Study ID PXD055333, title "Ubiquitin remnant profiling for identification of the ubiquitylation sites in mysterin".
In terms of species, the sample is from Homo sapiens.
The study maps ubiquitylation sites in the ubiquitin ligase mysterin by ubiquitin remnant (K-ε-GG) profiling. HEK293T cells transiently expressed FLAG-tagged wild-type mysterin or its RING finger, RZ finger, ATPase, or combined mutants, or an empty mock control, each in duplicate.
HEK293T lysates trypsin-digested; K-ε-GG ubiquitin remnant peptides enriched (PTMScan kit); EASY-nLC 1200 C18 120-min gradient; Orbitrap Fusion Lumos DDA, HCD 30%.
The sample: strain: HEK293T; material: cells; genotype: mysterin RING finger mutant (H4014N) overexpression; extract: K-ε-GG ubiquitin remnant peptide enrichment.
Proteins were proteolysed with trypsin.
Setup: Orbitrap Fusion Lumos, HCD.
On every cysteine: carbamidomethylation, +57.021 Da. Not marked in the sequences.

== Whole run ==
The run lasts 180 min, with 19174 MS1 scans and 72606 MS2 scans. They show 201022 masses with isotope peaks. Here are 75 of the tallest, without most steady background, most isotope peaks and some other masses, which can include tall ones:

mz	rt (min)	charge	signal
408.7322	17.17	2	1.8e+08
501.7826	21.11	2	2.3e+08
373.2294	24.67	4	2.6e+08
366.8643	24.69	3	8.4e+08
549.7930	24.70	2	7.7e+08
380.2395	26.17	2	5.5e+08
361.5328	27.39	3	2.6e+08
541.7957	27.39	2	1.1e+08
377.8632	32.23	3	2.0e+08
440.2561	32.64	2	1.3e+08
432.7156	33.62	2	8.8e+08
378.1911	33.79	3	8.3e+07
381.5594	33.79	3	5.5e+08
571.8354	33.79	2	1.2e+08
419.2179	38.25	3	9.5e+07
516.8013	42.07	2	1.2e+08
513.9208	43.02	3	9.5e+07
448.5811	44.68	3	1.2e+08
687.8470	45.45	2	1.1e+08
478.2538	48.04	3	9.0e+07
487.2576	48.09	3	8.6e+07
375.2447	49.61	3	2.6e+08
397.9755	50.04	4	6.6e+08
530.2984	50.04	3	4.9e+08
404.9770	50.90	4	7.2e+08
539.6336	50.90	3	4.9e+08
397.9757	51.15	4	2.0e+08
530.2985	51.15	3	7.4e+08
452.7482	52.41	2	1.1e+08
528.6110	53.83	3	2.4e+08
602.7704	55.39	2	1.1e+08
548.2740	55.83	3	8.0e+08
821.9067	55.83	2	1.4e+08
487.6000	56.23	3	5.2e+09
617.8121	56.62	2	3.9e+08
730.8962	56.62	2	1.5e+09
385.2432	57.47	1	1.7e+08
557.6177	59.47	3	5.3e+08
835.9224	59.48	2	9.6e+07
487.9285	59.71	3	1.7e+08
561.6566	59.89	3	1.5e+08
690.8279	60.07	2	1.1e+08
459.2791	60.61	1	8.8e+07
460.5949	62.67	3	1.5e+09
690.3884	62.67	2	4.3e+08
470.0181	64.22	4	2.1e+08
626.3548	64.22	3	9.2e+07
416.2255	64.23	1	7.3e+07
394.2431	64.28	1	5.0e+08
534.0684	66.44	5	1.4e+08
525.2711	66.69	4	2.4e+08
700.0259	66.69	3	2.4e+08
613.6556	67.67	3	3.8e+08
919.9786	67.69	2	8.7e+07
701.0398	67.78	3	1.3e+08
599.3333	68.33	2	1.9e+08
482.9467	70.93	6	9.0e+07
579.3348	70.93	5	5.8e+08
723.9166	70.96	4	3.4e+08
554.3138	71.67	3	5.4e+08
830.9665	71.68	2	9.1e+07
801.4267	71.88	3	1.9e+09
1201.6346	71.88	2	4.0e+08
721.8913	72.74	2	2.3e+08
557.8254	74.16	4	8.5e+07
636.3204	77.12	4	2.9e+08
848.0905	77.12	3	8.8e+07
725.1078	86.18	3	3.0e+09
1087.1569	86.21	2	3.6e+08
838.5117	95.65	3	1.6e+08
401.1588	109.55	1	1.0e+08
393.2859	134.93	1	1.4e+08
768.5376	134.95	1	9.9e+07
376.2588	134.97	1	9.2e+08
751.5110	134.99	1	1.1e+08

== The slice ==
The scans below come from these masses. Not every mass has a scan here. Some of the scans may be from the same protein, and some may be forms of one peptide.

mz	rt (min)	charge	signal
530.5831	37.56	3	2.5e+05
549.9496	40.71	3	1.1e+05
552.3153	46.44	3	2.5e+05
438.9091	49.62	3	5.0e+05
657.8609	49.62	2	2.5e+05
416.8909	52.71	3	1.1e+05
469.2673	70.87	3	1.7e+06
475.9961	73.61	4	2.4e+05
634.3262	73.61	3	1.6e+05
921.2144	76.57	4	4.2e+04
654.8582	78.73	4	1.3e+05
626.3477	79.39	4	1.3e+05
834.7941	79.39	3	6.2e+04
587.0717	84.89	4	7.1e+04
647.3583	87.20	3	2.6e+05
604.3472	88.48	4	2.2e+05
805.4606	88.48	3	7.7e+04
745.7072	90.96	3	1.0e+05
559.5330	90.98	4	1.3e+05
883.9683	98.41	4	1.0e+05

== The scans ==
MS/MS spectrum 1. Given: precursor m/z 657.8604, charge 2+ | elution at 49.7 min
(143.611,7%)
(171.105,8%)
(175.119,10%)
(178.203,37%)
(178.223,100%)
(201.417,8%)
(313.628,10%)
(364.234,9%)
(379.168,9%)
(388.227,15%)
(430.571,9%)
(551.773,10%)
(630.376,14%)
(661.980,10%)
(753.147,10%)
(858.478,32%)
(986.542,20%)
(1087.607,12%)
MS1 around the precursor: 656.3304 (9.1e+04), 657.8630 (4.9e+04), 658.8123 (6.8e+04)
Putative IDs:
1. GGLTQDLK(+114.04)AAAR (prob. 0.99)
From: Cytochrome c oxidase assembly factor 7 (COA7, Q96BR5)
Peaks accounted for:
* 175.119 = y1
* 388.227 = y4
* 630.376 = y5
* 858.478 = y7
* 986.542 = y8
* 1087.607 = y9

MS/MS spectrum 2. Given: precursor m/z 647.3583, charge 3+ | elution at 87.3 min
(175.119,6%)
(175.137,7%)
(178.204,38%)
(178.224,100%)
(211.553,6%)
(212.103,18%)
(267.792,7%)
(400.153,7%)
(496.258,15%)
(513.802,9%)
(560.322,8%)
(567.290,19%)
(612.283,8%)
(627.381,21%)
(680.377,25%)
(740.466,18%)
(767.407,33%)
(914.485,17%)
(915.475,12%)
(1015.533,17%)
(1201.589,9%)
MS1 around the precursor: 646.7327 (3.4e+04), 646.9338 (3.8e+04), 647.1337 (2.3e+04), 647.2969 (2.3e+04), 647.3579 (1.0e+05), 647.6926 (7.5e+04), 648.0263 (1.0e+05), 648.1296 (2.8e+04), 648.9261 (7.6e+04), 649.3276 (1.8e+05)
Putative IDs:
1. K(+114.04)SLALLGQTFSLASSFR (prob. 0.99)
From: SURP and G-patch domain-containing protein 2 (SUGP2, Q8IX01)
Peaks accounted for:
* 175.119 = y1
* 496.258 = y4
* 513.802 = b9(2+)
* 567.290 = y5
* 627.381 = b5
* 680.377 = y6
* 740.466 = b6
* 767.407 = y7
* 914.485 = y8
* 1015.533 = y9

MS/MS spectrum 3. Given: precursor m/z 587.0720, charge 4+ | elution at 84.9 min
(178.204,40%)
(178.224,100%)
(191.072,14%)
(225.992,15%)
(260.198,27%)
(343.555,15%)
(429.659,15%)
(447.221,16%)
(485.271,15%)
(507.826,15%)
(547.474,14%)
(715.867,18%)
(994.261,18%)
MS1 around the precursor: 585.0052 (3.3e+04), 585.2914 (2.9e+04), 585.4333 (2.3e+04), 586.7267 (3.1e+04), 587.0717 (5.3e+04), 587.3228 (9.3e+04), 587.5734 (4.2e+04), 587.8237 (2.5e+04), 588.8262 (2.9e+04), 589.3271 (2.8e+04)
Putative IDs:
1. FGIEIIK(+114.04)WAGFHTIKDDIK (prob. 0.55)
2. something unlisted (prob. 0.45)
From: SURP and G-patch domain-containing protein 2 (SUGP2, Q8IX01), if the peptide is right
Peaks accounted for:
* 260.198 = y2
* 447.221 = b4
* 485.271 = y8(2+)
* 715.867 = y12(2+)

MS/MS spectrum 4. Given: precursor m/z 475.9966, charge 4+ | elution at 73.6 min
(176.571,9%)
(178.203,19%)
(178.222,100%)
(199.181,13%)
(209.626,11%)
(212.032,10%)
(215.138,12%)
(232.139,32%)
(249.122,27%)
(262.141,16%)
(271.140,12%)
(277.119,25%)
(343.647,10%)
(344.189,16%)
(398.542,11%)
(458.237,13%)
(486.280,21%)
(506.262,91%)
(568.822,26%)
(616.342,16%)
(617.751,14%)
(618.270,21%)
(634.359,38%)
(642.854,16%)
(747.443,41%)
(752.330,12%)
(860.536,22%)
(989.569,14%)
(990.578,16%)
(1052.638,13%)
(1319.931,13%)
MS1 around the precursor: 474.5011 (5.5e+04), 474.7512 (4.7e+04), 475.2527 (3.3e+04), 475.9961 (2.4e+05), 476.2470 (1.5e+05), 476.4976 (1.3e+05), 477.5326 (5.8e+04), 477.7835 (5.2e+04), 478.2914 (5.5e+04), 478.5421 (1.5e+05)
Putative IDs:
1. TK(+114.04)NCFFEIIKPFDK (prob. 0.99)
From: SURP and G-patch domain-containing protein 2 (SUGP2, Q8IX01)
Peaks accounted for:
* 249.122 = FE-CO internal
* 262.141 = y2
* 277.119 = FE internal
* 458.237 = b3
* 486.280 = y8-H2O(2+)
* 506.262 = y4
* 568.822 = y9(2+)
* 616.342 = y5-H2O
* 618.270 = b4
* 634.359 = y5
* 747.443 = y6
* 989.569 = y8
* 990.578 = y8 M+1

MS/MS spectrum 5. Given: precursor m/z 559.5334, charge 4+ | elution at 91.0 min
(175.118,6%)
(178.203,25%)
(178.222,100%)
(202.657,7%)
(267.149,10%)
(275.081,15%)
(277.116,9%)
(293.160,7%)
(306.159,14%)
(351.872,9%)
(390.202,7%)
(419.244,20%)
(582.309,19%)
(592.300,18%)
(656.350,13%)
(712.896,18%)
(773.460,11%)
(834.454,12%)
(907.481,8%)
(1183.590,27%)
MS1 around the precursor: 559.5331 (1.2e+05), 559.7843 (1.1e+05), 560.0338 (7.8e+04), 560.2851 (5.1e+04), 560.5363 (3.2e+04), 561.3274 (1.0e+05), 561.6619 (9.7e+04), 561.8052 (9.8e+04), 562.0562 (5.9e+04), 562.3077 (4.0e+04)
Putative IDs:
1. NCFFEIIKPFDK(+114.04)YIMR (prob. 0.99)
From: SURP and G-patch domain-containing protein 2 (SUGP2, Q8IX01)
Peaks accounted for:
* 175.118 = y1
* 275.081 = b2
* 277.116 = FE internal
* 306.159 = y2
* 390.202 = FEI internal
* 419.244 = y3
* 582.309 = y4
* 592.300 = y8(2+)
* 656.350 = y9(2+)
* 712.896 = y10(2+)
* 907.481 = y13(2+)
* 1183.590 = y8

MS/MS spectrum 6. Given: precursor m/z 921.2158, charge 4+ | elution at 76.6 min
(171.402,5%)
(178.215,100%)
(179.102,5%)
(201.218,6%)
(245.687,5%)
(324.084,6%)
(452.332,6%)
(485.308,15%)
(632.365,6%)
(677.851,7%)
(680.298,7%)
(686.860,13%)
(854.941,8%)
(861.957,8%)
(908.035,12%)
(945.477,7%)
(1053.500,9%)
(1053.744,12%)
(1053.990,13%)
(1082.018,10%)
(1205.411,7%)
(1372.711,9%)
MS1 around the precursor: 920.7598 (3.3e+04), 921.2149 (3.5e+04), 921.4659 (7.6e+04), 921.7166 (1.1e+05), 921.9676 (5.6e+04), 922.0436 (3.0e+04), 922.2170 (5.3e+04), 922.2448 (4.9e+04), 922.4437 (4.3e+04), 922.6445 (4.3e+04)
Putative IDs:
1. TQGTNQIQK(+114.04)NTPSPDVTLGTNPGTEDIQFPIQK (prob. 0.60)
2. something unlisted (prob. 0.40)
From: SURP and G-patch domain-containing protein 2 (SUGP2, Q8IX01), if the peptide is right
Peaks accounted for:
* 485.308 = y4
* 632.365 = y5
* 677.851 = y12-H2O(2+)
* 686.860 = y12(2+)
* 1372.711 = y12

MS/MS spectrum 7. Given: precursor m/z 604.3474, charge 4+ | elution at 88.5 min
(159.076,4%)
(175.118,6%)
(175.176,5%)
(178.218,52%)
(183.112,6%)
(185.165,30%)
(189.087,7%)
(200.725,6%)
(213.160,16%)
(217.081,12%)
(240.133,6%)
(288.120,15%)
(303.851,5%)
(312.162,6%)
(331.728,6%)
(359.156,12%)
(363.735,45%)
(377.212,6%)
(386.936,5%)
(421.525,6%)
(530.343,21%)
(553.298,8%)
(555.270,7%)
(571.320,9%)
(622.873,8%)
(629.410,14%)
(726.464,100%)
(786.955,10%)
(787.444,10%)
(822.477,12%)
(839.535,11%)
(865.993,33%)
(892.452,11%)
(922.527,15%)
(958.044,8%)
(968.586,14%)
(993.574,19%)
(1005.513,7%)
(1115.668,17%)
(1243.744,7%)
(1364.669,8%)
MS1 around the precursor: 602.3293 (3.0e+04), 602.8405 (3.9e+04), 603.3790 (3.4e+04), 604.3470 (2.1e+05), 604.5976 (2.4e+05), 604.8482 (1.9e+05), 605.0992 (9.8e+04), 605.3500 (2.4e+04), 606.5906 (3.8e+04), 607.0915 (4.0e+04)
Putative IDs:
1. VLSEAAISASLEKFEIPVK(+114.04)IR (prob. 0.99)
From: Fatty acid CoA ligase Acsl3 (ACSL3, O95573)
Peaks accounted for:
* 159.076 = SA internal
* 175.118 = y1
* 185.165 = a2
* 189.087 = SE-CO internal
* 213.160 = b2
* 217.081 = SE internal
* 288.120 = SEA internal
* 359.156 = SEAA internal
* 363.735 = y5(2+)
* 530.343 = y3
* 553.298 = b6-H2O
* 629.410 = y4
* 726.464 = y5
* 786.955 = y12(2+)
* 822.477 = y13(2+)
* 839.535 = y6
* 865.993 = y14(2+)
* 922.527 = y15(2+)
* 958.044 = y16(2+)
* 968.586 = y7
* 993.574 = y17(2+)
* 1115.668 = y8
* 1243.744 = y9

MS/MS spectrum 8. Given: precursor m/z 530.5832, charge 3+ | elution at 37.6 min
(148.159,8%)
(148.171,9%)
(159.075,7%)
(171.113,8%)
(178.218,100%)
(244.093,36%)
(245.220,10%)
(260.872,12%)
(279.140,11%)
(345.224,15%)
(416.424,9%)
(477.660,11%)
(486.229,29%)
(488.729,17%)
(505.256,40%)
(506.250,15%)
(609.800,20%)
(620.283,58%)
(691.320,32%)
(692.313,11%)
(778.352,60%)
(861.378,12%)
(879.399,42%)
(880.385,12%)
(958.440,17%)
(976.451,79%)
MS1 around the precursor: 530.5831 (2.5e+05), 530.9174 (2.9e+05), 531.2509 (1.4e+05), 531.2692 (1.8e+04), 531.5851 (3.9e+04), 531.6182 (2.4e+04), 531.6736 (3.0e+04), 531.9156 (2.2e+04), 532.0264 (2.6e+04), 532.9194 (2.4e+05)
Putative IDs:
1. GADQK(+114.04)PTSADCAVR (prob. 0.99)
From: SURP and G-patch domain-containing protein 2 (SUGP2, Q8IX01)
Peaks accounted for:
* 159.075 = SA internal
* 171.113 = AV internal
* 244.093 = b3
* 345.224 = y3
* 486.229 = DQK(+114.04) internal
* 488.729 = y9(2+)
* 505.256 = y4
* 609.800 = y10(2+)
* 620.283 = y5
* 691.320 = y6
* 778.352 = y7
* 879.399 = y8
* 958.440 = y9-H2O
* 976.451 = y9

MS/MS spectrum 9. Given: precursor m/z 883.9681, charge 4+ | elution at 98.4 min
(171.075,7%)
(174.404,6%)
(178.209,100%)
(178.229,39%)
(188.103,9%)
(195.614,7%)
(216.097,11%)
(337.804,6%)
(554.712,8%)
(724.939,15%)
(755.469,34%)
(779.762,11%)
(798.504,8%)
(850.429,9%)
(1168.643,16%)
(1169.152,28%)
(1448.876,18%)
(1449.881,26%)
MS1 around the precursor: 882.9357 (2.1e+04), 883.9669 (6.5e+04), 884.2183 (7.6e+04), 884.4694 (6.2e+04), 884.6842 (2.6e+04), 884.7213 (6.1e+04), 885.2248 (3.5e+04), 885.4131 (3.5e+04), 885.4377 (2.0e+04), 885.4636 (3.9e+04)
Putative IDs:
1. NTPSPDVTLGTNPGTEDIQFPIQK(+114.04)IPLGLDLK (prob. 0.60)
2. something unlisted (prob. 0.40)
From: SURP and G-patch domain-containing protein 2 (SUGP2, Q8IX01), if the peptide is right
Peaks accounted for:
* 188.103 = a2
* 216.097 = b2
* 724.939 = y12(2+)
* 755.469 = y7
* 1168.643 = y20(2+)
* 1169.152 = y20(2+) M+1
* 1448.876 = y12
* 1449.881 = y12 M+1

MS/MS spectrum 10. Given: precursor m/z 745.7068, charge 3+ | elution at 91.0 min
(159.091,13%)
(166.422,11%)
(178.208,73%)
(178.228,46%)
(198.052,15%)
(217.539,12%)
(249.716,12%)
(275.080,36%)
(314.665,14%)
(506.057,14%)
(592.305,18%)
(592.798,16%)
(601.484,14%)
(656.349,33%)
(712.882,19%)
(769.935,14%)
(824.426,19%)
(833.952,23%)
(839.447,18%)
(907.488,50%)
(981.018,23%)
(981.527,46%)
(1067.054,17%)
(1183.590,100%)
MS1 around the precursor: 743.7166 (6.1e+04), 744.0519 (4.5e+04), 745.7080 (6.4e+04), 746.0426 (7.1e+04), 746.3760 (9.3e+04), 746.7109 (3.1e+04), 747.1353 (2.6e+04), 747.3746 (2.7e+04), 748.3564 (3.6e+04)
Same neutral mass as scan 5, at another charge and at about the same time. The peaks in common include that scan's b2, y8, y8(2+), y9(2+), y10(2+) and y13(2+).
Putative IDs:
1. NCFFEIIKPFDK(+114.04)YIMR (prob. 0.90)
From: SURP and G-patch domain-containing protein 2 (SUGP2, Q8IX01)
Peaks accounted for:
* 275.080 = b2
* 592.305 = y8(2+)
* 656.349 = y9(2+)
* 712.882 = y10(2+)
* 833.952 = y12(2+)
* 907.488 = y13(2+)
* 981.018 = y14(2+)
* 981.527 = y14(2+) M+1
* 1183.590 = y8

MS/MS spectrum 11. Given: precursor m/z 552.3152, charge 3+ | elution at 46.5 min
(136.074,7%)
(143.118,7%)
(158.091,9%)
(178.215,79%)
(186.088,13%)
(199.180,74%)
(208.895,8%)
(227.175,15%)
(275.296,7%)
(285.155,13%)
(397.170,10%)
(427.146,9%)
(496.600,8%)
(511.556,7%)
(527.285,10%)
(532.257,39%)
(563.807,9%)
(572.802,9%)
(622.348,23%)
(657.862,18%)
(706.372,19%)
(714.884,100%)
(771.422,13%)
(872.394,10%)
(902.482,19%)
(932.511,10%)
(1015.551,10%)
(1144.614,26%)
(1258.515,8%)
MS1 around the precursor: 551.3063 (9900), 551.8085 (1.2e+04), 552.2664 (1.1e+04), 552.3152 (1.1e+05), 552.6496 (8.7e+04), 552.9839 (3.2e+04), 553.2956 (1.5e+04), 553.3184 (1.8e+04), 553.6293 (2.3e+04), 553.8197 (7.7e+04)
Putative IDs:
1. LINAVELK(+114.04)KPQCK (prob. 0.50)
2. LINAVELKK(+114.04)PQCK (prob. 0.45)
From: Methionine--tRNA ligase, cytoplasmic (MARS1, P56192)
Peaks accounted for (top candidate):
* 158.091 = NA-CO internal
* 186.088 = NA internal
* 199.180 = a2
* 227.175 = b2
* 285.155 = NAV internal
* 532.257 = y4
* 563.807 = y8-H2O(2+)
* 572.802 = y8(2+)
* 622.348 = y9(2+)
* 657.862 = y10(2+)
* 706.372 = y11-NH3(2+)
* 714.884 = y11(2+)
* 771.422 = y12(2+)
* 902.482 = y6
* 1144.614 = y8

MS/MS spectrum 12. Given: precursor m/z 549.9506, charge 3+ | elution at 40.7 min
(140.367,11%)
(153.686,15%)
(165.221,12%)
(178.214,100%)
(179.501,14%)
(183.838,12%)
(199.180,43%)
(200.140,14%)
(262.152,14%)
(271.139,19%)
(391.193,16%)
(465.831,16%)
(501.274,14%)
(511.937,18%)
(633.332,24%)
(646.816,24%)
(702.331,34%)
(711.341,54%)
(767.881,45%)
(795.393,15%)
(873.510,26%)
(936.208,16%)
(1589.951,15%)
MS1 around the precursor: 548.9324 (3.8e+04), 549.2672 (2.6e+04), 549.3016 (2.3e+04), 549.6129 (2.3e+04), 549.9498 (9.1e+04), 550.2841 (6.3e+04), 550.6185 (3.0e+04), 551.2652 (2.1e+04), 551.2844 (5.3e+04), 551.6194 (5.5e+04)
Putative IDs:
1. LIEKECLEK(+114.04)ESR (prob. 0.90)
2. LIEK(+114.04)ECLEKESR (prob. 0.05)
From: SURP and G-patch domain-containing protein 2 (SUGP2, Q8IX01)
Peaks accounted for (top candidate):
* 199.180 = a2
* 262.152 = y2
* 391.193 = y3
* 633.332 = y4
* 646.816 = y9(2+)
* 702.331 = y10-H2O(2+)
* 711.341 = y10(2+)
* 767.881 = y11(2+)

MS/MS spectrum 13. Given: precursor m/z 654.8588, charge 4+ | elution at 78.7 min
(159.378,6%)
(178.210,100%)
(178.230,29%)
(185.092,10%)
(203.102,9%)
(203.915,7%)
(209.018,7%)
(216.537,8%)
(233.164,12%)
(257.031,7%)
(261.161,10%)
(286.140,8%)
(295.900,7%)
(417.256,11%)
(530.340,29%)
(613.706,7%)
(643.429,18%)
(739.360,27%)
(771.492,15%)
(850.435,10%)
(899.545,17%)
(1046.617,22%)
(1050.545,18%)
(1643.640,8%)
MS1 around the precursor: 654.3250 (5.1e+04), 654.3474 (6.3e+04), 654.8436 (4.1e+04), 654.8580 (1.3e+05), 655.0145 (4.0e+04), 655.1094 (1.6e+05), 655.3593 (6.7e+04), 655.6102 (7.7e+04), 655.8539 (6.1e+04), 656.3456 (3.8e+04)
Putative IDs:
1. TTTPQQTK(+114.04)ITQDIFQQLLK(+114.04)R (prob. 0.35)
2. something unlisted (prob. 0.65)
From: Methionine--tRNA ligase, cytoplasmic (MARS1, P56192), if the peptide is right
Peaks accounted for:
* 185.092 = b2-H2O
* 203.102 = b2
* 286.140 = b3-H2O
* 417.256 = y2
* 530.340 = y3
* 643.429 = y4
* 771.492 = y5
* 850.435 = b14-H2O(2+)
* 899.545 = y6
* 1046.617 = y7

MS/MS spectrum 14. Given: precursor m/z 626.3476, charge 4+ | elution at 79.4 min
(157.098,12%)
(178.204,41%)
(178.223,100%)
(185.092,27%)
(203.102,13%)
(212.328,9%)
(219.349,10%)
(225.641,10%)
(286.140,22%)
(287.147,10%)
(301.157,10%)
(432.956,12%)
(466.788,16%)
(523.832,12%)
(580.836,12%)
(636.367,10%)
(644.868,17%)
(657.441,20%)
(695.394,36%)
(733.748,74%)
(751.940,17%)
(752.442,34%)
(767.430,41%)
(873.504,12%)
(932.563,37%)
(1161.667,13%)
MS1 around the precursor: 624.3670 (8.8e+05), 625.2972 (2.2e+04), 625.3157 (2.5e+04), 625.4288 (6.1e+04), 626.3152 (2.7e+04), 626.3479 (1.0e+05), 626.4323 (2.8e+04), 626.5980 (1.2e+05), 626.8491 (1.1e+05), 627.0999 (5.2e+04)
Putative IDs:
1. TTTPQQTK(+114.04)ITQDIFQQLLKR (prob. 0.90)
From: Methionine--tRNA ligase, cytoplasmic (MARS1, P56192)
Peaks accounted for:
* 185.092 = b2-H2O
* 203.102 = b2
* 286.140 = b3-H2O
* 466.788 = y7(2+)
* 580.836 = y9(2+)
* 636.367 = y10-NH3(2+)
* 644.868 = y10(2+)
* 657.441 = y5
* 695.394 = y11(2+)
* 733.748 = y17(3+)
* 751.940 = y12(2+)
* 767.430 = y18(3+)
* 932.563 = y7

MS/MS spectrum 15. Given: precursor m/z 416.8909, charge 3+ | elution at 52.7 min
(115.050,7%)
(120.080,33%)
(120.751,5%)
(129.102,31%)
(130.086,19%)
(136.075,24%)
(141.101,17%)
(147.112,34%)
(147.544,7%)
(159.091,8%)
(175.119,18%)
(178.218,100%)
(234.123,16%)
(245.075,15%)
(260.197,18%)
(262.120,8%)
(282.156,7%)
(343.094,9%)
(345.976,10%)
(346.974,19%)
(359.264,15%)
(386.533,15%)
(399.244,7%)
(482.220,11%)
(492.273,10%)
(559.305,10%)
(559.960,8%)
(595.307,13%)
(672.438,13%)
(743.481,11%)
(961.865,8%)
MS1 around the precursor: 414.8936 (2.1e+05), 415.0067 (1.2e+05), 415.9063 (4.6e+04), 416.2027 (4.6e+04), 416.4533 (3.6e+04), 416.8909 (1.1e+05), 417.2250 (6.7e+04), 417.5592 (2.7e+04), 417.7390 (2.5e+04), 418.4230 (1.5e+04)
Putative IDs:
1. NFDEAAK(+114.04)VLK (prob. 0.99)
From: Cytochrome c oxidase assembly factor 7 (COA7, Q96BR5)
Peaks accounted for:
* 120.080 = immonium F
* 129.102 = y1-H2O
* 130.086 = y1-NH3
* 147.112 = y1
* 234.123 = a2
* 260.197 = y2
* 262.120 = b2
* 359.264 = y3
* 559.305 = y9-NH3(2+)
* 672.438 = y5
* 743.481 = y6

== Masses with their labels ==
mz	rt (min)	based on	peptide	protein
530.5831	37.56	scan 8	GADQK(+114.04)PTSADCAVR	SUGP2
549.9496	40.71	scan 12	LIEKECLEK(+114.04)ESR (site uncertain)	SUGP2
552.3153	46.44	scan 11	LINAVELK(+114.04)KPQCK (site uncertain)	MARS1
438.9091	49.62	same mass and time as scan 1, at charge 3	GGLTQDLK(+114.04)AAAR	COA7
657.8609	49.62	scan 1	GGLTQDLK(+114.04)AAAR	COA7
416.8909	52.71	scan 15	NFDEAAK(+114.04)VLK	COA7
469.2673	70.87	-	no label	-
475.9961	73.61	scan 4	TK(+114.04)NCFFEIIKPFDK	SUGP2
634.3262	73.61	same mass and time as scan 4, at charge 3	TK(+114.04)NCFFEIIKPFDK	SUGP2
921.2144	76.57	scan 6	TQGTNQIQK(+114.04)NTPSPDVTLGTNPGTEDIQFPIQK (uncertain)	SUGP2, if the peptide is right
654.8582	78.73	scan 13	TTTPQQTK(+114.04)ITQDIFQQLLK(+114.04)R (only a guess)	MARS1, if the peptide is right
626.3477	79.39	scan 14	TTTPQQTK(+114.04)ITQDIFQQLLKR	MARS1
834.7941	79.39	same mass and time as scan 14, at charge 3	TTTPQQTK(+114.04)ITQDIFQQLLKR	MARS1
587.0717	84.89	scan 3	FGIEIIK(+114.04)WAGFHTIKDDIK (uncertain)	SUGP2, if the peptide is right
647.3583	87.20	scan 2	K(+114.04)SLALLGQTFSLASSFR	SUGP2
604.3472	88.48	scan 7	VLSEAAISASLEKFEIPVK(+114.04)IR	ACSL3
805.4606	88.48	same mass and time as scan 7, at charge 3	VLSEAAISASLEKFEIPVK(+114.04)IR	ACSL3
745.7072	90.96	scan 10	NCFFEIIKPFDK(+114.04)YIMR	SUGP2
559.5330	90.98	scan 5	NCFFEIIKPFDK(+114.04)YIMR	SUGP2
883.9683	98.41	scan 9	NTPSPDVTLGTNPGTEDIQFPIQK(+114.04)IPLGLDLK (uncertain)	SUGP2, if the peptide is right

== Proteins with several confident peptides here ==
- Scans 1 and 15: 2 peptides of Cytochrome c oxidase assembly factor 7 (COA7, Q96BR5). These scans cover residues 50-59 and 83-94 of its 231 residues.
- Scans 2, 4, 5, 8, 10 and 12: 5 peptides of SURP and G-patch domain-containing protein 2 (SUGP2, Q8IX01). These scans cover residues 178-189, 414-431, 478-494 and 646-659 of its 1082 residues. Scans 3, 6 and 9 may belong here too.
- Scans 11 and 14: 2 peptides of Methionine--tRNA ligase, cytoplasmic (MARS1, P56192). These scans cover residues 357-376 and 424-436 of its 900 residues. Scan 13 may belong here too.